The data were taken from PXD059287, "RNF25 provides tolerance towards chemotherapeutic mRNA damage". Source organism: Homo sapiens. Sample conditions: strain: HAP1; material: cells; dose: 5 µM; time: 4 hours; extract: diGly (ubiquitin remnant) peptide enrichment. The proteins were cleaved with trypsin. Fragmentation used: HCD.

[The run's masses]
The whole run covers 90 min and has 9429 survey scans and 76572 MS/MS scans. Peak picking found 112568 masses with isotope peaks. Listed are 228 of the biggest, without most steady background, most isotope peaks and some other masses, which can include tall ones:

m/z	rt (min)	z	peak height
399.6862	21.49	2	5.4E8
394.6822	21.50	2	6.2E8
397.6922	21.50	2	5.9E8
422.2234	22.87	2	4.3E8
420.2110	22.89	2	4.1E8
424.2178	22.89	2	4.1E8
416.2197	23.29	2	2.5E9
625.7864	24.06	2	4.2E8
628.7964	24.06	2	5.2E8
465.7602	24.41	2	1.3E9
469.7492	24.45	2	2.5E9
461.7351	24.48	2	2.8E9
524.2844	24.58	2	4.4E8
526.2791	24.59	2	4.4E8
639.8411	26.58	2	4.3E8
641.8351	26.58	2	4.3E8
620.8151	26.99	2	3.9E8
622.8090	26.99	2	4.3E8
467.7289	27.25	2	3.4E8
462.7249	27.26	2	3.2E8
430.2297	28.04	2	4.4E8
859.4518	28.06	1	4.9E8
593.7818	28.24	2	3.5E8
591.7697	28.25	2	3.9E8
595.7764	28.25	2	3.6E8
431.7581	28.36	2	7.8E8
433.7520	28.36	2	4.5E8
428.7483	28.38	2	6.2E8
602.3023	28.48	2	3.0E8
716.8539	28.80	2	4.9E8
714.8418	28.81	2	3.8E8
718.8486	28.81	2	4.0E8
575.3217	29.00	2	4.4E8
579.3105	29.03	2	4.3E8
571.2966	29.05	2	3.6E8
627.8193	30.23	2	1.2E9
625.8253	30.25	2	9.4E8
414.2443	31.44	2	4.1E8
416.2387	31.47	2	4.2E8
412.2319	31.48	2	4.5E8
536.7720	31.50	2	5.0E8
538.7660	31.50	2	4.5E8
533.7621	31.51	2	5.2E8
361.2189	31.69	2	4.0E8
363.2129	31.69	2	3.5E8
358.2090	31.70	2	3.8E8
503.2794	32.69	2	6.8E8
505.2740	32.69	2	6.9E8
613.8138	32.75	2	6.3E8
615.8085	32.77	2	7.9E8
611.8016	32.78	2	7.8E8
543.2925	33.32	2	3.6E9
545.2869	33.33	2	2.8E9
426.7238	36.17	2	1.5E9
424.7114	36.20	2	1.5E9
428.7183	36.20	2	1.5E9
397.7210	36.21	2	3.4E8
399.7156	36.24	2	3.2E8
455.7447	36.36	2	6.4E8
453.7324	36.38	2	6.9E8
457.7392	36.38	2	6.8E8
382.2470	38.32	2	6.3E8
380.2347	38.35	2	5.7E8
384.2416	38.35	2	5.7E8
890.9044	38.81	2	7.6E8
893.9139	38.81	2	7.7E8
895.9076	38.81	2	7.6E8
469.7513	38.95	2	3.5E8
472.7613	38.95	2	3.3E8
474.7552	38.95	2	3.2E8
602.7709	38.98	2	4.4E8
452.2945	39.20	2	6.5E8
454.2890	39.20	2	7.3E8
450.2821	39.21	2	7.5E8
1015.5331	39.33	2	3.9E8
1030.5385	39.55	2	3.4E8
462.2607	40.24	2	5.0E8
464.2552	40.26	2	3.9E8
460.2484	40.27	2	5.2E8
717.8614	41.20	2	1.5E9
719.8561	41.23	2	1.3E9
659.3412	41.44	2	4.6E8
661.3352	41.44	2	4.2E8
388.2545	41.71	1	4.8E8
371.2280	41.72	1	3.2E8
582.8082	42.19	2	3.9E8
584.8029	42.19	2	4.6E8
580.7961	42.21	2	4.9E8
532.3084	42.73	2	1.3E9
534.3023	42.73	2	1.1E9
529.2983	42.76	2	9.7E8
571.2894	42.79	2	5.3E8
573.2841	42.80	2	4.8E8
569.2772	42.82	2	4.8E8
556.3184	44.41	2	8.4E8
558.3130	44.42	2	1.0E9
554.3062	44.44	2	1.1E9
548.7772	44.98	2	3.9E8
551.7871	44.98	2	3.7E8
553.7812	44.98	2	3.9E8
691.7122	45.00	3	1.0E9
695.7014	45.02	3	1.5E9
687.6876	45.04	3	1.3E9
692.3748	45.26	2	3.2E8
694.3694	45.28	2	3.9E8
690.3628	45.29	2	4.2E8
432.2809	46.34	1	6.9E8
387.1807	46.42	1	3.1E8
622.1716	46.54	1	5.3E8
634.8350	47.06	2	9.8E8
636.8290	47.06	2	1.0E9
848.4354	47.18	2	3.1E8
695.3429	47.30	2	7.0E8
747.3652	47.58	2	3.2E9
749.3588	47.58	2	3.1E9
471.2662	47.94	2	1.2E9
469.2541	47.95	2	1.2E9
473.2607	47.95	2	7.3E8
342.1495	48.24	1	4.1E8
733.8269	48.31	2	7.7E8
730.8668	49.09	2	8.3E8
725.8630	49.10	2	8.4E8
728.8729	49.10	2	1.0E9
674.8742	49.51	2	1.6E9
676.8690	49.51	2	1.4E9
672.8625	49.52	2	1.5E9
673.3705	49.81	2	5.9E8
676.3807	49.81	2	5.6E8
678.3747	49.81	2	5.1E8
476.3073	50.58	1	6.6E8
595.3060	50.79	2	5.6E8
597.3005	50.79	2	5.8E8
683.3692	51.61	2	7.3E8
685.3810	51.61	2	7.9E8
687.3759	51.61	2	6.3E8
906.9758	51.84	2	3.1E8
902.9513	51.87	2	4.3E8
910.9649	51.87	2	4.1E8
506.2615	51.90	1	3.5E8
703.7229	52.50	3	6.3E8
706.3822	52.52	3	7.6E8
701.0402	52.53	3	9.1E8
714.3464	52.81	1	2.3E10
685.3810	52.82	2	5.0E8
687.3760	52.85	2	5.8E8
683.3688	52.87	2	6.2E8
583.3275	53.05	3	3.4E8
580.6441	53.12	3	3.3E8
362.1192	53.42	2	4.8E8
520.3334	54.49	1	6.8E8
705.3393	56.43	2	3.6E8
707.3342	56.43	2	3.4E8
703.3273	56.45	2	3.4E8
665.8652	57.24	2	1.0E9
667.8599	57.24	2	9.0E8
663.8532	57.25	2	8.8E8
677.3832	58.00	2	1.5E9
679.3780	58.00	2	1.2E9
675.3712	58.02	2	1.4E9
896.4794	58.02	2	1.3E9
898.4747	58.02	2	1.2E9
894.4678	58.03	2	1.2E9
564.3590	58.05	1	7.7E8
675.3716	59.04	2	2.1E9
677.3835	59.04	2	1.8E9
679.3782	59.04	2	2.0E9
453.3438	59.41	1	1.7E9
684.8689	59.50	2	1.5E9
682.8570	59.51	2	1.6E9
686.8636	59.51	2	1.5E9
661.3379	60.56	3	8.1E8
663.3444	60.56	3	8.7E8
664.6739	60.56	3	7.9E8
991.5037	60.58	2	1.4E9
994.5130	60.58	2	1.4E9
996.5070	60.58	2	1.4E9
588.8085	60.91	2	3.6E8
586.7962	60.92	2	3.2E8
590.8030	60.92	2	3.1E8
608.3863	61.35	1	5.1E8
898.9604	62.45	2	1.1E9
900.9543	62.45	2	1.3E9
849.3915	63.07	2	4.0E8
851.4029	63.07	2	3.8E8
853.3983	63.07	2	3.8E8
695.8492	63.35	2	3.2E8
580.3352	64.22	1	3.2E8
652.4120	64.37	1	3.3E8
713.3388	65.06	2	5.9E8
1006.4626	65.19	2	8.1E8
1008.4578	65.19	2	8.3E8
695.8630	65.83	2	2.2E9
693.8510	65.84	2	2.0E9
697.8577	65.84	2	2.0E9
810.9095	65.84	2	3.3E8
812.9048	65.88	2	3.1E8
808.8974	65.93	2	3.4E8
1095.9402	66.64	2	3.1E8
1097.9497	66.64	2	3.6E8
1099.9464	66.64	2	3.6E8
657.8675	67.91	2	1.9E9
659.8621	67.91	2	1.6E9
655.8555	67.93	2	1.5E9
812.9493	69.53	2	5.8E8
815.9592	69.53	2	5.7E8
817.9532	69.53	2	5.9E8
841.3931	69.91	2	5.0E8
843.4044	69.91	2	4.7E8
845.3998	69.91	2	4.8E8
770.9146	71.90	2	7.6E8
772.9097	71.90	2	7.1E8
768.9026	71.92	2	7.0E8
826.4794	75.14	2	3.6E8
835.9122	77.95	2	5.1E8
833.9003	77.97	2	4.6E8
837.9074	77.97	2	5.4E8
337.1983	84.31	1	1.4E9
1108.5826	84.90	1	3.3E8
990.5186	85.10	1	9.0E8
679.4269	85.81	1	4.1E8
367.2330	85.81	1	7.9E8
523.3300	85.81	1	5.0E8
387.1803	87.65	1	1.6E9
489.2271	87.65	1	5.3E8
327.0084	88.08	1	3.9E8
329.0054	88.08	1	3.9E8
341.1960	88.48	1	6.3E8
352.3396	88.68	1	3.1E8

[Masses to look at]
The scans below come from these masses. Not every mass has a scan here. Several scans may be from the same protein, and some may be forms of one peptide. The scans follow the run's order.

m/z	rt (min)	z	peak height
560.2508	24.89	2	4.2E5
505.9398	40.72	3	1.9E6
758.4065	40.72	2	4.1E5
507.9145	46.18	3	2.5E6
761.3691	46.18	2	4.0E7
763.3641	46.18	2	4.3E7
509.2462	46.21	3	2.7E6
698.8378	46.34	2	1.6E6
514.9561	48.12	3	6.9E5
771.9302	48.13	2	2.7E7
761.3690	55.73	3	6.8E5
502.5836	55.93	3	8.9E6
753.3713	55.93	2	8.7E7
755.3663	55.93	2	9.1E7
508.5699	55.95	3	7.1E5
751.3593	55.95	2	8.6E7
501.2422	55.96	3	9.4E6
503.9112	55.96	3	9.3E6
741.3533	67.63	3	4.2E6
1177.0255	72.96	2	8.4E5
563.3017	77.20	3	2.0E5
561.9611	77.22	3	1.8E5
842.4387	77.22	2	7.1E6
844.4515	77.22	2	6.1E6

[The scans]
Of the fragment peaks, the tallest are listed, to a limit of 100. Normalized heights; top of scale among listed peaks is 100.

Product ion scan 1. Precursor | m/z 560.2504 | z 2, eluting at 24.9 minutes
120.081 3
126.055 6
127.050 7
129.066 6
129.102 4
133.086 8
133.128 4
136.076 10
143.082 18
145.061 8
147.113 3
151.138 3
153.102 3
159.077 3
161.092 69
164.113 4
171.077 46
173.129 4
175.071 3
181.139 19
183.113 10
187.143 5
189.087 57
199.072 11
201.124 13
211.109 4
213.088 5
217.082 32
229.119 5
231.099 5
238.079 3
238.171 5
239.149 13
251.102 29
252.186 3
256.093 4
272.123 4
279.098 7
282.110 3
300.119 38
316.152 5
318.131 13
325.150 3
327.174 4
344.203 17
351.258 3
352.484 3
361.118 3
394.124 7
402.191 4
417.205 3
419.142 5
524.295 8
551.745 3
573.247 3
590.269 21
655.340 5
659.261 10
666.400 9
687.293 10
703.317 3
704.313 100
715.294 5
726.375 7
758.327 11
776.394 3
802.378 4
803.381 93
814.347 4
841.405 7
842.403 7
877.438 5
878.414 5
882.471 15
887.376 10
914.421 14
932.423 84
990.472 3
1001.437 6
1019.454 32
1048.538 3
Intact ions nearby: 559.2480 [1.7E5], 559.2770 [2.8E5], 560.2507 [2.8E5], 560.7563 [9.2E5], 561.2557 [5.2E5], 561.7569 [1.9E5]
Peptide: DYDAMGSQTK(+4)
Match confidence: moderate, 75%
Competing matches: something else, very weak, 25%
Source protein: RuvB-like 2 (RUVBL2, Q9Y230), if the peptide is right
Fragment annotation:
- y1-H2O, 133.128
- immonium Y, 136.076
- y1, 151.138
- a2, 251.102
- y2, 252.186
- b2, 279.098
- b3, 394.124
- y5, 524.295
- p-NH3 2+, 551.745
- y6, 655.340
- y7, 726.375
- y8, 841.405
- y8 isotope, 842.403

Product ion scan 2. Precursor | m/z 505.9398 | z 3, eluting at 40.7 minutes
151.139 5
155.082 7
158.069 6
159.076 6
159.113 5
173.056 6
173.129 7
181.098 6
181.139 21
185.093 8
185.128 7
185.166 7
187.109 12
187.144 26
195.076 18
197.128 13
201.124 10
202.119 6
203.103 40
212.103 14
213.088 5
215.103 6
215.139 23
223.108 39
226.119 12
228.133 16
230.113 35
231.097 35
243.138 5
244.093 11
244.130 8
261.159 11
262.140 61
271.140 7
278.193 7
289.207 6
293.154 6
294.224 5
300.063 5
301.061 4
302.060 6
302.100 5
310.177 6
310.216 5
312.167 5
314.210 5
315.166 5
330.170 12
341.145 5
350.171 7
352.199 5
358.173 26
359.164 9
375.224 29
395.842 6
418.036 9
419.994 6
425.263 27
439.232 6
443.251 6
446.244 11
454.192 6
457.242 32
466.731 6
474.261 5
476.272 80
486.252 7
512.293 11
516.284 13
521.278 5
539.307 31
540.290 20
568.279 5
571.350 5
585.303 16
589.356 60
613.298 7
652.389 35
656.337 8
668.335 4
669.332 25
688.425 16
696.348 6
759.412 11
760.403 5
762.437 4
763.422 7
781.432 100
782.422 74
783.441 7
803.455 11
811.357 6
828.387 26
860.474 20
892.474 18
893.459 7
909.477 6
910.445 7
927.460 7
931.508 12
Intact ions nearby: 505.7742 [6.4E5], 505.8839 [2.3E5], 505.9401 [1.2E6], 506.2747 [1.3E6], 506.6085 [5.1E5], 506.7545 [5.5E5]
Peptide: DK(gg)VQAGDVITIDK
Match confidence: very strong, 99%
Source protein: RuvB-like 2 (RUVBL2, Q9Y230)
Fragment annotation:
- internal AGD, 244.093
- y2-H2O, 244.130
- y2, 262.140
- b4 2+, 293.154
- internal VIT, 314.210
- b2-NH3, 341.145
- b2, 358.173
- y3, 375.224
- b3-H2O, 439.232
- internal ITID, 443.251
- b3, 457.242
- y4, 476.272
- y10-H2O 2+, 521.278
- b4-NH3, 568.279
- y5-H2O, 571.350
- b4, 585.303
- y5, 589.356
- b5, 656.337
- y6, 688.425
- y7, 803.455
- b7-NH3, 811.357
- b7, 828.387
- y8, 860.474
- b8, 927.460
- y9, 931.508

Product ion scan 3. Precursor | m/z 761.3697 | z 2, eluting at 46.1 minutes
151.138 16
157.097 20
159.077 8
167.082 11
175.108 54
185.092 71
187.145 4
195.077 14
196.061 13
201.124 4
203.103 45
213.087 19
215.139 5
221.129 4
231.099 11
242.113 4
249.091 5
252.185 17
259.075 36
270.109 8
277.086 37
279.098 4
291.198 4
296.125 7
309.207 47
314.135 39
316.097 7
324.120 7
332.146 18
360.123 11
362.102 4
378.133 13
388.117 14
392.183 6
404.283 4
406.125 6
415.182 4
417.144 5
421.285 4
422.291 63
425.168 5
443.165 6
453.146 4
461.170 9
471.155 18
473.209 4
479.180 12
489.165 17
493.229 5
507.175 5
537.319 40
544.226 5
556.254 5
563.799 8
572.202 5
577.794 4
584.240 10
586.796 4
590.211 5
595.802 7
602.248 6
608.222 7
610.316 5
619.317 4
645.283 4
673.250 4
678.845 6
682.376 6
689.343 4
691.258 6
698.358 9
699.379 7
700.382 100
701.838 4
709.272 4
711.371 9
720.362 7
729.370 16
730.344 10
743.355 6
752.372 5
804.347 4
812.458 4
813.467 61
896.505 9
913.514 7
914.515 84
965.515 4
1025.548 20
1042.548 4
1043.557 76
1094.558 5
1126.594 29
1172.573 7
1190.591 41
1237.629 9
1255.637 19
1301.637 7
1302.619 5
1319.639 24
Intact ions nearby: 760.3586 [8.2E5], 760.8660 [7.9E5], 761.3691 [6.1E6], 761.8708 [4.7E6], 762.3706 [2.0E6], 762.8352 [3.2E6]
Peptide: TTEM(ox)ETIYDLGTK(+4)
Match confidence: very strong, 99%
Source protein: RuvB-like 2 (RUVBL2, Q9Y230)
Fragment annotation:
- y1, 151.138
- internal GT, 159.077
- a2, 175.108
- b2-H2O, 185.092
- internal TI-CO, 187.145
- b2, 203.103
- internal TE-H2O, 213.087
- internal TI, 215.139
- internal TE, 231.099
- internal EM(ox)-CO, 249.091
- y2, 252.185
- internal EM(ox)-H2O, 259.075
- internal EM(ox), 277.086
- internal YD, 279.098
- y3-H2O, 291.198
- y3, 309.207
- b3-H2O, 314.135
- b3, 332.146
- internal TEM(ox)-H2O, 360.123
- internal TEM(ox), 378.133
- internal EM(ox)E-H2O, 388.117
- internal IYD, 392.183
- y4-H2O, 404.283
- internal EM(ox)E, 406.125
- b4-CH4SO, 415.182
- y4, 422.291
- b4-H2O, 461.170
- b4, 479.180
- internal TIYD, 493.229
- internal TEM(ox)E, 507.175
- y5, 537.319
- b5-CH4SO, 544.226
- y10-CH4SO 2+, 563.799
- y10-H2O 2+, 586.796
- b5-H2O, 590.211
- y10 2+, 595.802
- b5, 608.222
- y6-H2O, 682.376
- b6-H2O, 691.258
- y6, 700.382
- y12-H2O 2+, 701.838
- b6, 709.272
- p-CH4SO 2+, 729.370
- b7-H2O, 804.347
- y7, 813.467
- y8-H2O, 896.505
- y8, 914.515
- y9-H2O, 1025.548
- y9, 1043.557
- y10-CH4SO, 1126.594
- y10-H2O, 1172.573
- y10, 1190.591
- y11-CH4SO, 1255.637
- y11-NH3, 1302.619
- y11, 1319.639

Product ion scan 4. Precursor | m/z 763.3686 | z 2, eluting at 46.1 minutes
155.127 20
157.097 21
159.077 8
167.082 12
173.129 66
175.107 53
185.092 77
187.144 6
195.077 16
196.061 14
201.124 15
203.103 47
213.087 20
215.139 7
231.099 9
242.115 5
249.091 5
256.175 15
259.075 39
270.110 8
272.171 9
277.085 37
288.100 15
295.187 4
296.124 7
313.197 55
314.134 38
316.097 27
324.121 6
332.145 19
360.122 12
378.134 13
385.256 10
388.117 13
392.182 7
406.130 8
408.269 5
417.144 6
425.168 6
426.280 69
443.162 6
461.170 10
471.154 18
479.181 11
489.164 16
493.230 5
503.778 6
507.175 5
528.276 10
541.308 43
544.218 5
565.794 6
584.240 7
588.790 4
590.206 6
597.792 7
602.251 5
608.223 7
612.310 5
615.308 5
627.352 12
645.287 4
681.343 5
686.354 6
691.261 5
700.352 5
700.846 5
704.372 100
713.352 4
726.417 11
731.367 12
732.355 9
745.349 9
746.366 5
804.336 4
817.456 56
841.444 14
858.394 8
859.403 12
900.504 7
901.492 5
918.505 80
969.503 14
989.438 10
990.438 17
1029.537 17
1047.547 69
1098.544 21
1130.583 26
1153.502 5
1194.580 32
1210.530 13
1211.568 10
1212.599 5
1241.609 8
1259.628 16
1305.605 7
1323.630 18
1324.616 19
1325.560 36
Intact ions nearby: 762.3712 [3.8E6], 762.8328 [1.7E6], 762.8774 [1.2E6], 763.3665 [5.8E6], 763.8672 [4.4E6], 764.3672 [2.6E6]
Relative to scan 3, the neutral mass is about 4.00 Da heavier. Recurring here: that scan's b2, b3, b4 and b5. Shifted by that mass: that scan's y3 to 313.197, y4 to 426.280, y5 to 541.308, y6 to 704.372, y7 to 817.456.
Peptide: TTEM(ox)ETIYDLGTK(+8)
Match confidence: very strong, 99%
Source protein: RuvB-like 2 (RUVBL2, Q9Y230)
Fragment annotation:
- y1, 155.127
- internal GT, 159.077
- a2, 175.107
- b2-H2O, 185.092
- internal TI-CO, 187.144
- b2, 203.103
- internal TE-H2O, 213.087
- internal TI, 215.139
- internal TE, 231.099
- internal EM(ox)-CO, 249.091
- y2, 256.175
- internal EM(ox)-H2O, 259.075
- internal EM(ox), 277.085
- y3-H2O, 295.187
- y3, 313.197
- b3-H2O, 314.134
- b3, 332.145
- internal TEM(ox)-H2O, 360.122
- internal TEM(ox), 378.134
- internal EM(ox)E-H2O, 388.117
- internal IYD, 392.182
- internal EM(ox)E, 406.130
- y4-H2O, 408.269
- y4, 426.280
- b4-H2O, 461.170
- b4, 479.181
- internal TIYD, 493.230
- internal TEM(ox)E, 507.175
- y5, 541.308
- y10-CH4SO 2+, 565.794
- y10-H2O 2+, 588.790
- y10 2+, 597.792
- b5, 608.223
- y6-H2O, 686.354
- b6-H2O, 691.261
- y6, 704.372
- p-CH4SO 2+, 731.367
- y7, 817.456
- y8, 918.505
- y9-H2O, 1029.537
- y9, 1047.547
- y10-CH4SO, 1130.583
- y10, 1194.580
- y11-CH4SO, 1259.628
- y11-H2O, 1305.605
- y11, 1323.630

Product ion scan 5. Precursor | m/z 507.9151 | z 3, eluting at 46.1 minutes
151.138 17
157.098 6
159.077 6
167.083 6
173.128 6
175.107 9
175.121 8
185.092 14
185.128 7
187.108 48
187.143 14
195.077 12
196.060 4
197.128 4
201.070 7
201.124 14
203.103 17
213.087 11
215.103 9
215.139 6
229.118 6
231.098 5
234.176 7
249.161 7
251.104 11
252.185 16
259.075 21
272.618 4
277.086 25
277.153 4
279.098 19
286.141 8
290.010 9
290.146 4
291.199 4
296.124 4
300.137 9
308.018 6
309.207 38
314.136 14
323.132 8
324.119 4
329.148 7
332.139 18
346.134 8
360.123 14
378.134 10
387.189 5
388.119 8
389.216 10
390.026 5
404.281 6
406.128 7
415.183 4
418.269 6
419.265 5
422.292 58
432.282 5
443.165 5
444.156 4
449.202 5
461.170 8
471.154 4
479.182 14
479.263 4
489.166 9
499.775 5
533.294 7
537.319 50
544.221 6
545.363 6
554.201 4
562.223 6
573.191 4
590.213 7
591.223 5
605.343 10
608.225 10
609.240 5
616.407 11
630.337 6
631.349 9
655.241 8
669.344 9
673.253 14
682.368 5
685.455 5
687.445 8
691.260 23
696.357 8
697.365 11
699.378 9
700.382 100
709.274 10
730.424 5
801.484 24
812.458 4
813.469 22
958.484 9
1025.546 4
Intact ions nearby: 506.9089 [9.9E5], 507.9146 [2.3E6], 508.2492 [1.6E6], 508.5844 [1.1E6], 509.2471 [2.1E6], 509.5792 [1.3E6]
Same neutral mass as scan 3, at another charge and at about the same time. Recurring here: that scan's b6, y1, y2, y3, y4, y5, y6 and y7.
Peptide: TTEM(ox)ETIYDLGTK(+4)
Match confidence: very strong, 99%
Source protein: RuvB-like 2 (RUVBL2, Q9Y230)
Fragment annotation:
- y1, 151.138
- internal GT, 159.077
- a2, 175.107
- b2-H2O, 185.092
- internal TI-CO, 187.143
- internal TI-H2O, 197.128
- internal DL-CO, 201.124
- b2, 203.103
- internal TE-H2O, 213.087
- internal TI, 215.139
- internal DL, 229.118
- internal TE, 231.098
- y2-H2O, 234.176
- internal IY-CO, 249.161
- internal YD-CO, 251.104
- y2, 252.185
- internal EM(ox)-H2O, 259.075
- internal EM(ox), 277.086
- internal IY, 277.153
- internal YD, 279.098
- internal DLG, 286.141
- y3-H2O, 291.199
- y3, 309.207
- b3-H2O, 314.136
- internal TEM(ox)-H2O, 360.123
- internal TEM(ox), 378.134
- internal DLGT, 387.189
- internal EM(ox)E-H2O, 388.119
- y4-H2O, 404.281
- internal EM(ox)E, 406.128
- b4-CH4SO, 415.183
- y4, 422.292
- internal YDLG, 449.202
- b4-H2O, 461.170
- b4, 479.182
- y5, 537.319
- b5-H2O, 590.213
- b5, 608.225
- y6-H2O, 682.368
- b6-H2O, 691.260
- y6, 700.382
- b6, 709.274
- y7, 813.469
- y9-H2O, 1025.546

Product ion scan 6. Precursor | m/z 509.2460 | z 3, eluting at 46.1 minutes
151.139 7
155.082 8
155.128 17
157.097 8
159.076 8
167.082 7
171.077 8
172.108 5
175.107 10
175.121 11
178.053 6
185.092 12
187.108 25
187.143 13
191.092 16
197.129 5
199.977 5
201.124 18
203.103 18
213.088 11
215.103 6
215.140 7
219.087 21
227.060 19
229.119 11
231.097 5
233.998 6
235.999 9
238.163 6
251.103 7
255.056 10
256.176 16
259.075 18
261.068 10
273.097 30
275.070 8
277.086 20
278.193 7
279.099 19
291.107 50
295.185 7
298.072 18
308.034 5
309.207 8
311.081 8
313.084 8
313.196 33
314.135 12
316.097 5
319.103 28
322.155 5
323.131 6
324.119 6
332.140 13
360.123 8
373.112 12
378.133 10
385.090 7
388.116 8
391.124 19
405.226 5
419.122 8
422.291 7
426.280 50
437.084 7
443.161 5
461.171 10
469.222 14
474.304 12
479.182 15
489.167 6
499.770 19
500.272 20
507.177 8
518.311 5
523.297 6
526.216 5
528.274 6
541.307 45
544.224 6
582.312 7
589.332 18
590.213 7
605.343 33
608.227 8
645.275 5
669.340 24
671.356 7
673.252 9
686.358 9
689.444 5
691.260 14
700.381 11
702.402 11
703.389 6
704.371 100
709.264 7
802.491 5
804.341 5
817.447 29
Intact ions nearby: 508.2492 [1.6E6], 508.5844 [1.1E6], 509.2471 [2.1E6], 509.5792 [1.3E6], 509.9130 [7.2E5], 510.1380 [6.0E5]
The same neutral mass as scan 4, at another charge and at about the same time. Recurring here: scan 4's b5, y1, y2, y3, y4, y5, y6 and y7.
Peptide: TTEM(ox)ETIYDLGTK(+8)
Match confidence: very strong, 99%
Source protein: RuvB-like 2 (RUVBL2, Q9Y230)
Fragment annotation:
- y1, 155.128
- a2, 175.107
- b2-H2O, 185.092
- b2, 203.103
- y2-H2O, 238.163
- y2, 256.176
- y3-H2O, 295.185
- y3, 313.196
- b3-H2O, 314.135
- b3, 332.140
- internal TEM(ox)-H2O, 360.123
- internal TEM(ox), 378.133
- y4, 426.280
- b4-H2O, 461.171
- b4, 479.182
- internal TEM(ox)E, 507.177
- y5-H2O, 523.297
- y5, 541.307
- b5-CH4SO, 544.224
- b5-H2O, 590.213
- b5, 608.227
- b6-CH4SO, 645.275
- y6-H2O, 686.358
- b6-H2O, 691.260
- y6, 704.371
- b6, 709.264
- b7-H2O, 804.341
- y7, 817.447

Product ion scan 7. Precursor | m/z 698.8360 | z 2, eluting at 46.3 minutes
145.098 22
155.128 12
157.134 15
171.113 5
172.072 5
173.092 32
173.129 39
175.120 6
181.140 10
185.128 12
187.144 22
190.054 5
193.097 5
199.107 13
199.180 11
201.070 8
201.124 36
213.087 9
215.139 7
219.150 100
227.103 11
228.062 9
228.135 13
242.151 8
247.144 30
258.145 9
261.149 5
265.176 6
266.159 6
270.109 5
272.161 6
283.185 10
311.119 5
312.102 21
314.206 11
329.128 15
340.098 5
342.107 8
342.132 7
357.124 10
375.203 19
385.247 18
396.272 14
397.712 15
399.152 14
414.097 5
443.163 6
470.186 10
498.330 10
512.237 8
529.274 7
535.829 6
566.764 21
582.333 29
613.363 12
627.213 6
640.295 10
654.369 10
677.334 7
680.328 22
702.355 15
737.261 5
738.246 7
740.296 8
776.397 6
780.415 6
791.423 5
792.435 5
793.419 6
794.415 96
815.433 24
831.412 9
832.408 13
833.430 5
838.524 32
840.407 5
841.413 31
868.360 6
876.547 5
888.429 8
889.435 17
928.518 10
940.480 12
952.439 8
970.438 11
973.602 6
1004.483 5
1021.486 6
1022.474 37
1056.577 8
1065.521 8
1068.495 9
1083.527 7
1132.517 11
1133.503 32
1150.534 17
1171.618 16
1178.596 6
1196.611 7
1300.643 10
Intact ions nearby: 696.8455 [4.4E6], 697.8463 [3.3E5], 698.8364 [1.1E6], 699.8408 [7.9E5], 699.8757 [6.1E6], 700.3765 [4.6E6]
Peptide: FVQC[+125.0477]PDGELQK[+8.0142]
Match confidence: strong, 90%
Source protein: RuvB-like 2 (RUVBL2, Q9Y230)
Fragment annotation:
- y1, 155.128
- a2, 219.150
- b2, 247.144
- y2-H2O, 265.176
- y2-NH3, 266.159
- internal PDG, 270.109
- y2, 283.185
- b3, 375.203
- y3, 396.272
- y7 2+, 397.712
- internal PDGE, 399.152
- internal PDGEL, 512.237
- y9-H2O 2+, 566.764
- y5, 582.333
- internal PDGELQ, 640.295
- y6-NH3, 680.328
- y7-H2O, 776.397
- y7, 794.415
- y8, 1022.474
- y9-H2O, 1132.517
- y9-NH3, 1133.503
- y9, 1150.534

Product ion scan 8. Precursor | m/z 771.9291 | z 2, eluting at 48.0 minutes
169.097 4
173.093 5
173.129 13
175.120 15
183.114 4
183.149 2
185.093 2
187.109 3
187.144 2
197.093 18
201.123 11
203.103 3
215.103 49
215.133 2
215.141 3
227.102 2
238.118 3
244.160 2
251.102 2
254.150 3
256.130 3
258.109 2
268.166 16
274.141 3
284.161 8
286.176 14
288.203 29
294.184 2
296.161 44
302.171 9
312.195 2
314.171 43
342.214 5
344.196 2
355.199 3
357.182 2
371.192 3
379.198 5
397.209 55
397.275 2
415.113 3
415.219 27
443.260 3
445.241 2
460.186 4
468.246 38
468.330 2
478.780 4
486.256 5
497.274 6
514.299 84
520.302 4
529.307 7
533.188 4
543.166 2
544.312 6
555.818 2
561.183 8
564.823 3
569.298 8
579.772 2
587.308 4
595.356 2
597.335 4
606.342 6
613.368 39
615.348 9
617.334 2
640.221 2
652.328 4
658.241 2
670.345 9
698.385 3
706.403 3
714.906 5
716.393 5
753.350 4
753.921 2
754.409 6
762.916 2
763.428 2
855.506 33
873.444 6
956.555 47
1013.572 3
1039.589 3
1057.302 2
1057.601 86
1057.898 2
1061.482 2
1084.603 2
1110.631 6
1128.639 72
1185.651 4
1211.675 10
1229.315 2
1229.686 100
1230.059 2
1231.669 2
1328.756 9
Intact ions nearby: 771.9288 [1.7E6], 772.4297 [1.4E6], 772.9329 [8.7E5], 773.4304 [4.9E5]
Peptide: (ac)-ATVTATTK(gg)VPEIR
Match confidence: very strong, 99%
Source protein: RuvB-like 2 (RUVBL2, Q9Y230)
Fragment annotation:
- internal TA, 173.093
- internal TV-CO, 173.129
- y1, 175.120
- internal TV-H2O, 183.114
- internal TT-H2O, 185.093
- a2, 187.109
- b2-H2O, 197.093
- internal TV, 201.123
- internal TT, 203.103
- b2, 215.103
- internal PE, 227.102
- internal TAT-H2O, 256.130
- internal TAT, 274.141
- internal TVT-H2O, 284.161
- a3, 286.176
- y2, 288.203
- b3-H2O, 296.161
- internal TVT, 302.171
- b3, 314.171
- internal K(gg)V, 342.214
- internal TK(gg), 344.196
- b4-H2O, 397.209
- b4, 415.219
- internal TK(gg)V, 443.260
- internal TTK(gg), 445.241
- b5-H2O, 468.246
- y7 2+, 478.780
- b5, 486.256
- y4-NH3, 497.274
- y4, 514.299
- y8-H2O 2+, 520.302
- y8 2+, 529.307
- internal TTK(gg)V, 544.312
- y9-H2O 2+, 555.818
- y9 2+, 564.823
- b6-H2O, 569.298
- b6, 587.308
- y5-H2O, 595.356
- y10-H2O 2+, 606.342
- y5, 613.368
- y10 2+, 615.348
- b7-H2O, 670.345
- y12-H2O 2+, 706.403
- y6, 855.506
- y7, 956.555
- y8-H2O, 1039.589
- y8, 1057.601
- y9-H2O, 1110.631
- y9, 1128.639
- y10-H2O, 1211.675
- y10, 1229.686
- y11, 1328.756

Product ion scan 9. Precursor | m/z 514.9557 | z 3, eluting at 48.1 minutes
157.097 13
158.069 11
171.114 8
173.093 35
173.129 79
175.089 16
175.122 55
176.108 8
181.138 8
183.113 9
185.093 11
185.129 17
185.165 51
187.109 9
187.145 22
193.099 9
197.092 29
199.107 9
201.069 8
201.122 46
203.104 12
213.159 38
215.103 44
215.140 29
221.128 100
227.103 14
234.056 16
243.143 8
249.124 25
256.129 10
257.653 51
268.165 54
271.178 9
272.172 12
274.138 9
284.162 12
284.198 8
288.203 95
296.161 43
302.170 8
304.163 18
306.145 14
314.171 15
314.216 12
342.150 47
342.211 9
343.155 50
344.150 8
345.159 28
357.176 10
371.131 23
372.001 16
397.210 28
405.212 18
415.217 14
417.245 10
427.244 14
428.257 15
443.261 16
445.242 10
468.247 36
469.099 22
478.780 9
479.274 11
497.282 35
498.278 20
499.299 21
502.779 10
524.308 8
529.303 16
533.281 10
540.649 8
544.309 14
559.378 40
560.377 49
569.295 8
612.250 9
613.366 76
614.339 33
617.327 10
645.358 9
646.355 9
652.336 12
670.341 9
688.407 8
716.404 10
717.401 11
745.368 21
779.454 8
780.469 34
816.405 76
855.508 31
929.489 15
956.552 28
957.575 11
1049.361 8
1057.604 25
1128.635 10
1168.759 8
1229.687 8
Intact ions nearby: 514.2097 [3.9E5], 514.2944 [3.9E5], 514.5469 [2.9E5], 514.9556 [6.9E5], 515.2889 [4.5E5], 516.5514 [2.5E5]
The same neutral mass as scan 8, at another charge and at about the same time. The peaks in common include that scan's y5, y6, y7, y7 2+, y8, y8 2+, y9 and y10.
Peptide: (ac)-ATVTATTK(gg)VPEIR
Match confidence: very strong, 99%
Source protein: RuvB-like 2 (RUVBL2, Q9Y230)
Fragment annotation:
- y1, 175.122
- a2, 187.109
- b2-H2O, 197.092
- b2, 215.103
- internal TAT-H2O, 256.129
- y4 2+, 257.653
- y2-NH3, 271.178
- internal TAT, 274.138
- internal TVT-H2O, 284.162
- y2, 288.203
- b3-H2O, 296.161
- internal TVT, 302.170
- b3, 314.171
- b4-H2O, 397.210
- b4, 415.217
- y3, 417.245
- y6 2+, 428.257
- internal TK(gg)V, 443.261
- internal TTK(gg), 445.242
- b5-H2O, 468.247
- y7 2+, 478.780
- y8 2+, 529.303
- internal TTK(gg)V, 544.309
- b6-H2O, 569.295
- y5, 613.366
- b7-H2O, 670.341
- y6, 855.508
- y7, 956.552
- y8, 1057.604
- y9, 1128.635
- y10, 1229.687

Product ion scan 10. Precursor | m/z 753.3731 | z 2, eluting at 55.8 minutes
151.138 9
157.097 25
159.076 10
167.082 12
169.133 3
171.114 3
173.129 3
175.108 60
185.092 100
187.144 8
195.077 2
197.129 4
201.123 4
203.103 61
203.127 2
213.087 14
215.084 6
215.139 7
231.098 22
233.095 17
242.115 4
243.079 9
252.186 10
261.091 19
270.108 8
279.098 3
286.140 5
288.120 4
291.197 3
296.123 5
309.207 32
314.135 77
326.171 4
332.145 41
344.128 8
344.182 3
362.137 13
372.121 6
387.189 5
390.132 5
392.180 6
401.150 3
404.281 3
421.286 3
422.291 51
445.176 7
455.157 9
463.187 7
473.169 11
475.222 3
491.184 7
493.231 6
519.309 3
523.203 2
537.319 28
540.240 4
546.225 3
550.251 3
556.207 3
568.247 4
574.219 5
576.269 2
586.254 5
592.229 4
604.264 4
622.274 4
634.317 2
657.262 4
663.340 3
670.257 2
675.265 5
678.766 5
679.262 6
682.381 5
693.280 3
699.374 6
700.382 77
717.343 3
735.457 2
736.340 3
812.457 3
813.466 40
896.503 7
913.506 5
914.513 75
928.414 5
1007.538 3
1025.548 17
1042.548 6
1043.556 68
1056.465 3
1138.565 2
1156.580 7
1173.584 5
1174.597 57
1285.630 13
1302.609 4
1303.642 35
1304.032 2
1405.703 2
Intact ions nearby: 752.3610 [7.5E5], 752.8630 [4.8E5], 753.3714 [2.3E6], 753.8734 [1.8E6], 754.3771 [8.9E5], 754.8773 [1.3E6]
Against scan 5, this peptide measures about 15.99 Da lighter. The peaks in common include scan 5's b2, y1, y2, y3, y4, y5, y6 and y7. Moved by the same mass: scan 5's b4 to 463.187, b5 to 592.229, b6 to 693.280.
Peptide: TTEMETIYDLGTK(+4)
Match confidence: very strong, 99%
Source protein: RuvB-like 2 (RUVBL2, Q9Y230)
Fragment annotation:
- y1, 151.138
- internal GT, 159.076
- internal LG, 171.114
- a2, 175.108
- b2-H2O, 185.092
- internal TI-CO, 187.144
- internal TI-H2O, 197.129
- b2, 203.103
- internal TE-H2O, 213.087
- internal TI, 215.139
- internal TE, 231.098
- internal EM-CO, 233.095
- internal EM-H2O, 243.079
- y2, 252.186
- internal EM, 261.091
- internal YD, 279.098
- internal DLG, 286.140
- y3-H2O, 291.197
- y3, 309.207
- b3-H2O, 314.135
- internal ETI-H2O, 326.171
- b3, 332.145
- internal TEM-H2O, 344.128
- internal ETI, 344.182
- internal TEM, 362.137
- internal EME-H2O, 372.121
- internal DLGT, 387.189
- internal EME, 390.132
- internal IYD, 392.180
- y4-H2O, 404.281
- y4, 422.291
- b4-H2O, 445.176
- b4, 463.187
- internal METI, 475.222
- internal TEME, 491.184
- internal TIYD, 493.231
- y5-H2O, 519.309
- y5, 537.319
- b5-H2O, 574.219
- b5, 592.229
- b6-H2O, 675.265
- b6, 693.280
- y6, 700.382
- y7, 813.466
- y8-H2O, 896.503
- y8, 914.513
- y9-H2O, 1025.548
- y9, 1043.556
- y10-H2O, 1156.580
- y10, 1174.597
- y11-H2O, 1285.630
- y11, 1303.642

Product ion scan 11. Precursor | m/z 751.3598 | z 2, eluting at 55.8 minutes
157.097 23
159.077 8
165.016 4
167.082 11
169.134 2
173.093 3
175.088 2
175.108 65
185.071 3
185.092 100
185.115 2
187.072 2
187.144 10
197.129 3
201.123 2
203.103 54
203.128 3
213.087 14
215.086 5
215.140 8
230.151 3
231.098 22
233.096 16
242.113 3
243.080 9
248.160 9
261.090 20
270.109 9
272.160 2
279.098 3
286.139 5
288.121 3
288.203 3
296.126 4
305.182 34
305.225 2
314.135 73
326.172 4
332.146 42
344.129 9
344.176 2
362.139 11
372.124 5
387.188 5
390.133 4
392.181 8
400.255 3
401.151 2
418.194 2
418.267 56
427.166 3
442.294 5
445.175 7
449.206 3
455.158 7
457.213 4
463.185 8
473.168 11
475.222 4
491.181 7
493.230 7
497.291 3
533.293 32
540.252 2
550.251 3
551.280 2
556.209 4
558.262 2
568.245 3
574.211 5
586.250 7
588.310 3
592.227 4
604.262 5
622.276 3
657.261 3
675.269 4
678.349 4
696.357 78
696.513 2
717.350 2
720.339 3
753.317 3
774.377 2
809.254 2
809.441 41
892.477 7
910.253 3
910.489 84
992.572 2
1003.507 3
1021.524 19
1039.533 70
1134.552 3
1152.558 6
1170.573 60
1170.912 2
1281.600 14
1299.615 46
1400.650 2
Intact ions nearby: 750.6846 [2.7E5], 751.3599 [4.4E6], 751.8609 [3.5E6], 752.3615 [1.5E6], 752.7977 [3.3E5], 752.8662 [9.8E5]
Against scan 10, the neutral mass is about 4.03 Da lighter. Shared peaks include that scan's b2, b3, b4 and b5. Moved by the same mass: scan 10's y2 to 248.160, y3 to 305.182, y4 to 418.267, y5 to 533.293, y6 to 696.357.
Peptide: TTEMETIYDLGTK
Match confidence: very strong, 99%
Source protein: RuvB-like 2 (RUVBL2, Q9Y230)
Fragment annotation:
- internal GT, 159.077
- a2, 175.108
- b2-H2O, 185.092
- internal TI-CO, 187.144
- internal TI-H2O, 197.129
- b2, 203.103
- internal TE-H2O, 213.087
- internal TI, 215.140
- y2-H2O, 230.151
- internal TE, 231.098
- internal EM-CO, 233.096
- internal EM-H2O, 243.080
- y2, 248.160
- internal EM, 261.090
- internal LGT, 272.160
- internal YD, 279.098
- internal DLG, 286.139
- y3, 305.182
- b3-H2O, 314.135
- b3, 332.146
- internal TEM-H2O, 344.129
- internal TEM, 362.139
- internal EME-H2O, 372.124
- internal DLGT, 387.188
- internal EME, 390.133
- internal IYD, 392.181
- y4-H2O, 400.255
- y4, 418.267
- b4-H2O, 445.175
- internal YDLG, 449.206
- b4, 463.185
- internal METI, 475.222
- internal TEME, 491.181
- internal TIYD, 493.230
- y5, 533.293
- b5, 592.227
- b6-H2O, 675.269
- y6-H2O, 678.349
- y6, 696.357
- y7, 809.441
- y8-H2O, 892.477
- y8, 910.489
- y9-H2O, 1021.524
- y9, 1039.533
- y10-H2O, 1152.558
- y10, 1170.573
- y11-H2O, 1281.600
- y11, 1299.615

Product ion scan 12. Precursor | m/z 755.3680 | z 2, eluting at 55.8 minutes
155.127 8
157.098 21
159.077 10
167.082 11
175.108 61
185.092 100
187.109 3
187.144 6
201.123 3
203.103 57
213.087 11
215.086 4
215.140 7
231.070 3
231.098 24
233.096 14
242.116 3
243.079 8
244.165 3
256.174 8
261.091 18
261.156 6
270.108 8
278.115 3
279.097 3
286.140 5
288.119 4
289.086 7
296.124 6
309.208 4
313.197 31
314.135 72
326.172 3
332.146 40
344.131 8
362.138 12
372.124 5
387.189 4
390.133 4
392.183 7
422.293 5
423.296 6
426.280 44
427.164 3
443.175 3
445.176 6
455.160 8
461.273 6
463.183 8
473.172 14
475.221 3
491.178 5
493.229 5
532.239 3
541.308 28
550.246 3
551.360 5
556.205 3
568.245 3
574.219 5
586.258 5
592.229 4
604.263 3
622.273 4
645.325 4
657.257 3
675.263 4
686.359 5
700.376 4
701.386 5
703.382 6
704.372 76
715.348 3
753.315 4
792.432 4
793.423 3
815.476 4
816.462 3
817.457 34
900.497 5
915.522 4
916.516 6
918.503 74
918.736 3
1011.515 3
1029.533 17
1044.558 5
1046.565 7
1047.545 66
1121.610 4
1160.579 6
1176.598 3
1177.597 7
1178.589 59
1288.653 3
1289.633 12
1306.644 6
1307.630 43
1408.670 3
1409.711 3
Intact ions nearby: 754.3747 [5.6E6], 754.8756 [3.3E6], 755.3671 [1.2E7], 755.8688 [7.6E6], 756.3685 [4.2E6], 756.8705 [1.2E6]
Compared with scan 11, this peptide measures about 8.02 Da heavier. Recurring here: that scan's b2, b3, b4 and b5. Moved by the same mass: scan 11's y2 to 256.174, y3 to 313.197, y4 to 426.280, y5 to 541.308, y6 to 704.372.
Peptide: TTEMETIYDLGTK(+8)
Match confidence: very strong, 99%
Source protein: RuvB-like 2 (RUVBL2, Q9Y230)
Fragment annotation:
- y1, 155.127
- internal GT, 159.077
- a2, 175.108
- b2-H2O, 185.092
- internal TI-CO, 187.144
- b2, 203.103
- internal TE-H2O, 213.087
- internal TI, 215.140
- internal TE, 231.098
- internal EM-CO, 233.096
- internal EM-H2O, 243.079
- y2, 256.174
- internal EM, 261.091
- internal YD, 279.097
- internal DLG, 286.140
- y3, 313.197
- b3-H2O, 314.135
- b3, 332.146
- internal TEM, 362.138
- internal EME-H2O, 372.124
- internal DLGT, 387.189
- internal EME, 390.133
- internal IYD, 392.183
- y4, 426.280
- b4-H2O, 445.176
- b4, 463.183
- internal METI, 475.221
- internal TEME, 491.178
- internal TIYD, 493.229
- y5, 541.308
- b5-H2O, 574.219
- b5, 592.229
- b6-H2O, 675.263
- y6-H2O, 686.359
- y6, 704.372
- y7, 817.457
- y8-H2O, 900.497
- y8, 918.503
- y9-H2O, 1029.533
- y9, 1047.545
- y10-H2O, 1160.579
- y10, 1178.589
- y11, 1307.630
- y12, 1408.670

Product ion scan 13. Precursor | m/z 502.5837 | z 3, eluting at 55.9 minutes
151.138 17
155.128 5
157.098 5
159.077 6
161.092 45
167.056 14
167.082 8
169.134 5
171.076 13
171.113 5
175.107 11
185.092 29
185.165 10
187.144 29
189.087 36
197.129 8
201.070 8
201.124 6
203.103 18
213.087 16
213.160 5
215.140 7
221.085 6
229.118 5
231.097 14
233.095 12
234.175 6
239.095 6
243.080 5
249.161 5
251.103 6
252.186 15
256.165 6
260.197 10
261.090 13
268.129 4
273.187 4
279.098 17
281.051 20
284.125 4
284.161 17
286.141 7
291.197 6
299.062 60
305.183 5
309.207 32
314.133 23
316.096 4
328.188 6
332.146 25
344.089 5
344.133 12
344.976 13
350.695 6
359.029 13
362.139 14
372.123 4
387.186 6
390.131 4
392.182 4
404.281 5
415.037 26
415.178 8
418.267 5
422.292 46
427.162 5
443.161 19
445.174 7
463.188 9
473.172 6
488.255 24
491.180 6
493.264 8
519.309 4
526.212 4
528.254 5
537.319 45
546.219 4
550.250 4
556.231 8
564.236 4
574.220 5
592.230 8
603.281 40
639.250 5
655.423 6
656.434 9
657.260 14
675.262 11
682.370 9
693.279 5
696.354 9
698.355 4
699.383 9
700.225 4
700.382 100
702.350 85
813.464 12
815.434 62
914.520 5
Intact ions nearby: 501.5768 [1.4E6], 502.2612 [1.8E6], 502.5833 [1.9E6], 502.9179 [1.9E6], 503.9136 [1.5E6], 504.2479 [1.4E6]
The same neutral mass as scan 10, in a different charge state and at about the same time. Recurring here: that scan's y1, y2, y3, y4, y5, y6, y7 and y8.
Peptide: TTEMETIYDLGTK(+4)
Match confidence: very strong, 99%
Source protein: RuvB-like 2 (RUVBL2, Q9Y230)
Fragment annotation:
- y1, 151.138
- a2, 175.107
- b2-H2O, 185.092
- b2, 203.103
- y2-H2O, 234.175
- y2, 252.186
- internal DLG, 286.141
- y3-H2O, 291.197
- y3, 309.207
- b3-H2O, 314.133
- b3, 332.146
- y6 2+, 350.695
- internal TEM, 362.139
- internal EME-H2O, 372.123
- internal DLGT, 387.186
- internal EME, 390.131
- internal IYD, 392.182
- y4-H2O, 404.281
- y4, 422.292
- b4-H2O, 445.174
- b4, 463.188
- internal TEME, 491.180
- y5-H2O, 519.309
- y5, 537.319
- a5, 564.236
- b5-H2O, 574.220
- b5, 592.230
- b6-H2O, 675.262
- y6-H2O, 682.370
- b6, 693.279
- y6, 700.382
- y7, 813.464
- y8, 914.520

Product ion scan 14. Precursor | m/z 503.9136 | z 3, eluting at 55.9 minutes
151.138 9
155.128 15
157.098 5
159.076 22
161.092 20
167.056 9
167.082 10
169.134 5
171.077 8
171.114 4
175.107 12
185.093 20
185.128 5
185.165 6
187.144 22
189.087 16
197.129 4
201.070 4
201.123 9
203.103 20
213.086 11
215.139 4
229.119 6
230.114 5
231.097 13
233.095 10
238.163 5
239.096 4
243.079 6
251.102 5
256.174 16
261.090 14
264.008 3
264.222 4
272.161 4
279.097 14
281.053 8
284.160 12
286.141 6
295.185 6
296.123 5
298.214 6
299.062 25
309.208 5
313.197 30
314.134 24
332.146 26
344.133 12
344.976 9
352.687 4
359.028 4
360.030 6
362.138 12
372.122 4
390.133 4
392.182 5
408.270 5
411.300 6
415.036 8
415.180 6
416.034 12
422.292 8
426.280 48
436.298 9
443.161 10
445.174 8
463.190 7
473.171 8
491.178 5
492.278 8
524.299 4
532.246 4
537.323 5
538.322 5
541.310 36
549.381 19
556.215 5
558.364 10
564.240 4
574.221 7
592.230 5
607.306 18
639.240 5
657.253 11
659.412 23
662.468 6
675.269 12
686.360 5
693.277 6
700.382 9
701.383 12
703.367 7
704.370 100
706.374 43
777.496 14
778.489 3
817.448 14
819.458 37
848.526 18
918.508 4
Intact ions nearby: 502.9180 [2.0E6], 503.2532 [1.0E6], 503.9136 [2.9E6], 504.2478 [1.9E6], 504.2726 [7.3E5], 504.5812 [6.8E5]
Same neutral mass as scan 12, in a different charge state and at about the same time. The peaks in common include that scan's y1, y2, y3, y4, y5, y6, y7 and y8.
Peptide: TTEMETIYDLGTK(+8)
Match confidence: very strong, 99%
Source protein: RuvB-like 2 (RUVBL2, Q9Y230)
Fragment annotation:
- y1, 155.128
- a2, 175.107
- b2-H2O, 185.093
- b2, 203.103
- y2-H2O, 238.163
- y2, 256.174
- internal LGT, 272.161
- internal DLG, 286.141
- y3-H2O, 295.185
- y3, 313.197
- b3-H2O, 314.134
- b3, 332.146
- y6 2+, 352.687
- internal TEM, 362.138
- internal EME-H2O, 372.122
- internal EME, 390.133
- internal IYD, 392.182
- y4-H2O, 408.270
- y4, 426.280
- b4-H2O, 445.174
- b4, 463.190
- internal TEME, 491.178
- y5, 541.310
- b5-H2O, 574.221
- b5, 592.230
- b6-H2O, 675.269
- y6-H2O, 686.360
- b6, 693.277
- y6, 704.370
- y7, 817.448
- y8, 918.508

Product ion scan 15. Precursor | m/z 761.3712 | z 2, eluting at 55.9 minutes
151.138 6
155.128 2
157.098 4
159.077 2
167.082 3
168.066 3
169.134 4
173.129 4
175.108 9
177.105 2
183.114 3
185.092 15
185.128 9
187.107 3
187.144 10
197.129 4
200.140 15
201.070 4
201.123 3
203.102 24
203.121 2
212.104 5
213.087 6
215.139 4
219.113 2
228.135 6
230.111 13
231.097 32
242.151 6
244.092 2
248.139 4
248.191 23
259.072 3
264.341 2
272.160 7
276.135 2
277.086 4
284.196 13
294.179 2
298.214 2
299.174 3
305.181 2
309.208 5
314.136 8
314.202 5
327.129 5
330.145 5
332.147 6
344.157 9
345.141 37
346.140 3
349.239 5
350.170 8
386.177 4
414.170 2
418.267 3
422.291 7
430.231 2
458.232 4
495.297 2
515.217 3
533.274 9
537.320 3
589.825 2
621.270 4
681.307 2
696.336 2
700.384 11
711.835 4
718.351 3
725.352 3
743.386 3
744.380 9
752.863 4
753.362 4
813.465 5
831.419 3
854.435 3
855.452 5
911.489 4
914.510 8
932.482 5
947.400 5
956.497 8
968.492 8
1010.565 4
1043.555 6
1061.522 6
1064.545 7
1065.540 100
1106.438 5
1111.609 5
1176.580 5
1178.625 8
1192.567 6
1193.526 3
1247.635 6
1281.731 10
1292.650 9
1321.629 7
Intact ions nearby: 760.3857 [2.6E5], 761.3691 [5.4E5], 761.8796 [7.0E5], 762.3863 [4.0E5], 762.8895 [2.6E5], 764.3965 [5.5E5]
Same precursor as scan 3, but 10 min later. Recurring here: that scan's y1, y3, y4, y5, y6, y7, y8 and y9.
Peptide: TTEM(ox)ETIYDLGTK(+4)
Match confidence: very strong, 99%
Source protein: RuvB-like 2 (RUVBL2, Q9Y230)
Fragment annotation:
- y1, 151.138
- a2, 175.108
- b2-H2O, 185.092
- b2, 203.102
- y3, 309.208
- b3-H2O, 314.136
- b3, 332.147
- y4, 422.291
- y5, 537.320
- y6, 700.384
- p-NH3 2+, 752.863
- p-NH3 2+ isotope, 753.362
- y7, 813.465
- y8, 914.510
- y9, 1043.555

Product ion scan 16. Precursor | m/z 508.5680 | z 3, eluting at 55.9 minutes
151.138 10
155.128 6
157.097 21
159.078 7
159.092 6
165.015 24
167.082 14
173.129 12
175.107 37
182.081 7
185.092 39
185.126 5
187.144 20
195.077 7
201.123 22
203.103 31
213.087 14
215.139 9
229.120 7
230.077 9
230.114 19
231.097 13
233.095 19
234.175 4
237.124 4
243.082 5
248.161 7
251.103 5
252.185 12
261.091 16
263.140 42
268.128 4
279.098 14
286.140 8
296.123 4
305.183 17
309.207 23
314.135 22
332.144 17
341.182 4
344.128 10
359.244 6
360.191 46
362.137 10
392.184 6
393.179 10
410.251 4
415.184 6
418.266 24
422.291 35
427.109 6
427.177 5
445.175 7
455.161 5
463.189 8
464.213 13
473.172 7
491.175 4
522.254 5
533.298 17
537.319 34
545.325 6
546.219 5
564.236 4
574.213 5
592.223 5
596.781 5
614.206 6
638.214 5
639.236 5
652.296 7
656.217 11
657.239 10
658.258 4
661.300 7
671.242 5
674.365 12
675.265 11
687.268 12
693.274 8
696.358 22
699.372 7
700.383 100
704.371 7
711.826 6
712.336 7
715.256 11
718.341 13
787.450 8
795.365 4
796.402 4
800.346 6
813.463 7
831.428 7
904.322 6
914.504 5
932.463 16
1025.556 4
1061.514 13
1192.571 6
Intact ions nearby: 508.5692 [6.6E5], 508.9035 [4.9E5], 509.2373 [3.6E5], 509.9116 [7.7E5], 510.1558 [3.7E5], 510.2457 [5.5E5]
Relative to scan 11, this peptide measures about 21.98 Da heavier. Recurring here: that scan's b2, b3, b4, b5, y2, y3 and y4. Shifted by that mass: that scan's y6 to 718.341, y7 to 831.428, y8 to 932.463, y9 to 1061.514, y10 to 1192.571.
Peptide: TTEMETIYDLGTK, carrying a sodium ion in place of a proton (+21.982 Da) at an undetermined site
Match confidence: strong, 90%
Source protein: RuvB-like 2 (RUVBL2, Q9Y230)
Fragment annotation:
- a2, 175.107
- b2-H2O, 185.092
- y4-NH3 2+, 201.123
- b2, 203.103
- y2, 248.161
- y3, 305.183
- b3-H2O, 314.135
- b3, 332.144
- internal TEM-H2O, 344.128
- internal TEM, 362.137
- y4, 418.266
- b4-H2O, 445.175
- b4, 463.189
- y9-H2O 2+, 522.254
- a5, 564.236
- b5-H2O, 574.213
- b5, 592.223
- y10 2+, 596.781
- y11-H2O 2+, 652.296
- y11 2+, 661.300
- b6-H2O, 675.265
- b6, 693.274
- y12 2+, 711.826
- y6, 718.341
- y7, 831.428
- y8, 932.463
- y9, 1061.514
- y10, 1192.571

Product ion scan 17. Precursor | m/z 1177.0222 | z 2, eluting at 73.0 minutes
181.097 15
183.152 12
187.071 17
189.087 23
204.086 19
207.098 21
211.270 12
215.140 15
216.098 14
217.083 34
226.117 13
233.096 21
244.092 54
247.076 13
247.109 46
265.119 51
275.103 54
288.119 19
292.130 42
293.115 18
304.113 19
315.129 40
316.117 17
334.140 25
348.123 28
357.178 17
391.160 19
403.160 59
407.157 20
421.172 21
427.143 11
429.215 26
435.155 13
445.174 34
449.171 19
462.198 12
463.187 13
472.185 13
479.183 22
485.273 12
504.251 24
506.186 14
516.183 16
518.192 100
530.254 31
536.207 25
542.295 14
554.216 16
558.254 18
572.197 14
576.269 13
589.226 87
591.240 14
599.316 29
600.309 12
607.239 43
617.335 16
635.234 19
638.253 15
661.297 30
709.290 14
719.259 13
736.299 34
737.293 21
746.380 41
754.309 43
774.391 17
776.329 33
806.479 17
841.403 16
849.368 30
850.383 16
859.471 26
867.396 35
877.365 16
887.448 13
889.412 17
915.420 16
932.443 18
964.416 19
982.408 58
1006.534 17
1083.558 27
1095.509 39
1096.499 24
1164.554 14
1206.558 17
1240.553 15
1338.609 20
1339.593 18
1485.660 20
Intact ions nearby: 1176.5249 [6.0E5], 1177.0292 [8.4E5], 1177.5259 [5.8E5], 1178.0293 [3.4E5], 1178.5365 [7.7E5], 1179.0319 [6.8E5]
Peptide: EYQDAFLFNELK(gg)GETMDTS at M+1
Match confidence: very strong, 99%
Source protein: RuvB-like 2 (RUVBL2, Q9Y230)
Fragment annotation:
- y2-H2O, 189.087
- y2, 207.098
- a2, 265.119
- b2-H2O, 275.103
- internal GET, 288.119
- b2, 293.115
- y3-H2O, 304.113
- internal QDA, 315.129
- internal DAF, 334.140
- internal TMD, 348.123
- internal NEL, 357.178
- b3-H2O, 403.160
- internal YQD, 407.157
- b3, 421.172
- internal K(gg)GE, 429.215
- y4-H2O, 435.155
- internal TMDT, 449.171
- internal QDAF, 462.198
- internal ELK(gg), 485.273
- internal LFNE, 504.251
- b4-H2O, 518.192
- b4, 536.207
- internal ELK(gg)G, 542.295
- y5, 554.216
- b5-H2O, 589.226
- internal NELK(gg), 599.316
- b5, 607.239
- y11-NH3 2+, 661.297
- b6-H2O, 736.299
- b6-NH3, 737.293
- b6, 754.309
- b7-H2O, 849.368
- b7-NH3, 850.383
- b7, 867.396
- y8-H2O, 964.416
- y8, 982.408
- y9, 1095.509
- y10-H2O, 1206.558
- y11, 1338.609
- y12, 1485.660

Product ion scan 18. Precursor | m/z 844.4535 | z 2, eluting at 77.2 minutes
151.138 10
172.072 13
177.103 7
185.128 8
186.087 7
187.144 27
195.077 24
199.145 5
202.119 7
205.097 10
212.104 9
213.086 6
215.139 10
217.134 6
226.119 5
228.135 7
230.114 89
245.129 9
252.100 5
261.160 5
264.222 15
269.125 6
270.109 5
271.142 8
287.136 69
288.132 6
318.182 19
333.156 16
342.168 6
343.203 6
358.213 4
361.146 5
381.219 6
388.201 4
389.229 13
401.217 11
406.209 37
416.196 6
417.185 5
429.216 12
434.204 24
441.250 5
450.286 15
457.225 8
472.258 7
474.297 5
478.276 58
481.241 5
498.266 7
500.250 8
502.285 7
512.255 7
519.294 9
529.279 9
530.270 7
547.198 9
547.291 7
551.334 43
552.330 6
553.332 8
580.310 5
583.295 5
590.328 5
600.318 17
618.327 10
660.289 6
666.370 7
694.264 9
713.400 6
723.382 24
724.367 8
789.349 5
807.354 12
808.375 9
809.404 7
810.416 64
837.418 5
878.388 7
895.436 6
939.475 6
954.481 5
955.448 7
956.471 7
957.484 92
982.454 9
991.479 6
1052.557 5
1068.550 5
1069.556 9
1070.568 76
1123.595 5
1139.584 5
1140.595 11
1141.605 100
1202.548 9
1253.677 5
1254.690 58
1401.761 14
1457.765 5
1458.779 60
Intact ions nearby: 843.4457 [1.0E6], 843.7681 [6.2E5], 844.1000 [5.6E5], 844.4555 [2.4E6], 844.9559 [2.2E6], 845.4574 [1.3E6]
Peptide: TQGFLALFSGDTGEIK(+4)
Match confidence: strong, 90%
Source protein: RuvB-like 2 (RUVBL2, Q9Y230)
Fragment annotation:
- y1, 151.138
- internal GF-CO, 177.103
- internal LA, 185.128
- internal QG, 186.087
- a2, 202.119
- internal GF, 205.097
- b2-H2O, 212.104
- b2-NH3, 213.086
- b2, 230.114
- internal FL, 261.160
- y2, 264.222
- b3-H2O, 269.125
- b3-NH3, 270.109
- b3, 287.136
- internal GFL, 318.182
- internal QGF, 333.156
- a4, 406.209
- b4-H2O, 416.196
- b4, 434.204
- y4, 450.286
- a5, 519.294
- b5-H2O, 529.279
- b5, 547.291
- y5, 551.334
- a6, 590.328
- b6-H2O, 600.318
- b6, 618.327
- b7-H2O, 713.400
- y7, 723.382
- y8, 810.416
- y9-H2O, 939.475
- y9, 957.484
- y10-H2O, 1052.557
- y10, 1070.568
- y11-H2O, 1123.595
- y11, 1141.605
- y12, 1254.690
- y13, 1401.761
- y14, 1458.779

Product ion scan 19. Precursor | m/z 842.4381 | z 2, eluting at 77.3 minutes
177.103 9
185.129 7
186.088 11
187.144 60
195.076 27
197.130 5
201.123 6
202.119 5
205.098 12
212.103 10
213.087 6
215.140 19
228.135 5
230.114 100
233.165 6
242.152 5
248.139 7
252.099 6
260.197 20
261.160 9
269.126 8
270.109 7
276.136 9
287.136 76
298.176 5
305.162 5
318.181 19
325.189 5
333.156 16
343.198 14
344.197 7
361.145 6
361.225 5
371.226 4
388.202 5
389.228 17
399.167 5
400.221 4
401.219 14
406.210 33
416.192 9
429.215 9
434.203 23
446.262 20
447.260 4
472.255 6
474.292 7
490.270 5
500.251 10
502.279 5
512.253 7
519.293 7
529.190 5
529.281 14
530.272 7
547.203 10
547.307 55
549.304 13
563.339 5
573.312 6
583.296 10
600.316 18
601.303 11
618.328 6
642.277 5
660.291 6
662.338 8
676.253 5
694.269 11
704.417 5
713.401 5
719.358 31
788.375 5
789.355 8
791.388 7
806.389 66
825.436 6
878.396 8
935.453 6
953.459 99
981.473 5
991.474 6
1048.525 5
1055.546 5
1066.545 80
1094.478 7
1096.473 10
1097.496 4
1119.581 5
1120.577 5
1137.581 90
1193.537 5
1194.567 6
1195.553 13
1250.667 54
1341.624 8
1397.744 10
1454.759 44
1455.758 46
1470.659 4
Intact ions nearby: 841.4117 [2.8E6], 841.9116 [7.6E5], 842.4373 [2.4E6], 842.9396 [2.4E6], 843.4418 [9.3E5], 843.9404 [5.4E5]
Relative to scan 18, this peptide measures about 4.03 Da lighter. Shared peaks include that scan's b2, b3, b4 and b6. Shifted by that mass: that scan's y2 to 260.197, y4 to 446.262, y5 to 547.307, y7 to 719.358, y8 to 806.389.
Peptide: TQGFLALFSGDTGEIK
Match confidence: very strong, 99%
Source protein: RuvB-like 2 (RUVBL2, Q9Y230)
Fragment annotation:
- internal GF-CO, 177.103
- internal LA, 185.129
- internal QG, 186.088
- a2, 202.119
- internal GF, 205.098
- b2-H2O, 212.103
- b2-NH3, 213.087
- b2, 230.114
- internal FL-CO, 233.165
- y2, 260.197
- internal FL, 261.160
- b3-H2O, 269.126
- b3-NH3, 270.109
- b3, 287.136
- internal GFL, 318.181
- internal QGF, 333.156
- y3-H2O, 371.226
- a4, 406.210
- b4-H2O, 416.192
- b4, 434.203
- y4, 446.262
- b5-H2O, 529.281
- y5, 547.307
- b6-H2O, 600.316
- b6-NH3, 601.303
- b6, 618.328
- y6, 662.338
- b7-H2O, 713.401
- y7, 719.358
- y8-H2O, 788.375
- y8, 806.389
- y9-H2O, 935.453
- y9, 953.459
- y10-H2O, 1048.525
- y10, 1066.545
- y11, 1137.581
- y12, 1250.667
- y13, 1397.744
- y14, 1454.759
- y14 isotope, 1455.758

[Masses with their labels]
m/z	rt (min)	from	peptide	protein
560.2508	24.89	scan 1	DYDAMGSQTK(+4) (uncertain)	RUVBL2, if the peptide is right
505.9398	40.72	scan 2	DK(gg)VQAGDVITIDK	RUVBL2
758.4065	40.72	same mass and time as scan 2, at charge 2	DK(gg)VQAGDVITIDK	RUVBL2
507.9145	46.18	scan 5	TTEM(ox)ETIYDLGTK(+4)	RUVBL2
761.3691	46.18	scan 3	TTEM(ox)ETIYDLGTK(+4)	RUVBL2
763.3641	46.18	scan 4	TTEM(ox)ETIYDLGTK(+8)	RUVBL2
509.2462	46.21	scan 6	TTEM(ox)ETIYDLGTK(+8)	RUVBL2
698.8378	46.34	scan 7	FVQC[+125.0477]PDGELQK[+8.0142]	RUVBL2
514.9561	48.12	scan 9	(ac)-ATVTATTK(gg)VPEIR	RUVBL2
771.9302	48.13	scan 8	(ac)-ATVTATTK(gg)VPEIR	RUVBL2
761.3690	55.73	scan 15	TTEM(ox)ETIYDLGTK(+4)	RUVBL2
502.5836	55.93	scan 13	TTEMETIYDLGTK(+4)	RUVBL2
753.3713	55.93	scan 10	TTEMETIYDLGTK(+4)	RUVBL2
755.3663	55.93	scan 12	TTEMETIYDLGTK(+8)	RUVBL2
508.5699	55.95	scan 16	TTEMETIYDLGTK, carrying a sodium ion in place of a proton (+21.982 Da) at an undetermined site	RUVBL2
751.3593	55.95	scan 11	TTEMETIYDLGTK	RUVBL2
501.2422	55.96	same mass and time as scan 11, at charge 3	TTEMETIYDLGTK	RUVBL2
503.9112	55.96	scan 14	TTEMETIYDLGTK(+8)	RUVBL2
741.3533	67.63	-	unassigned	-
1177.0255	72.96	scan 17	EYQDAFLFNELK(gg)GETMDTS at M+1	RUVBL2
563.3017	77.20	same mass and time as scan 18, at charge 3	TQGFLALFSGDTGEIK(+4)	RUVBL2
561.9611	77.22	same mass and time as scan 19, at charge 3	TQGFLALFSGDTGEIK	RUVBL2
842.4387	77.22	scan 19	TQGFLALFSGDTGEIK	RUVBL2
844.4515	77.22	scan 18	TQGFLALFSGDTGEIK(+4)	RUVBL2

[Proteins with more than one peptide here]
- Scans 2, 3, 4, 5, 6, 7, 8, 9, 10, 11, 12, 13, 14, 15, 16, 17, 18 and 19: 6 peptides of RuvB-like 2 (RUVBL2, Q9Y230). These scans cover residues 2-14, 165-177, 185-197, 224-234, 254-269 and 445-463 of its 463 residues. Scan 1 may belong here too.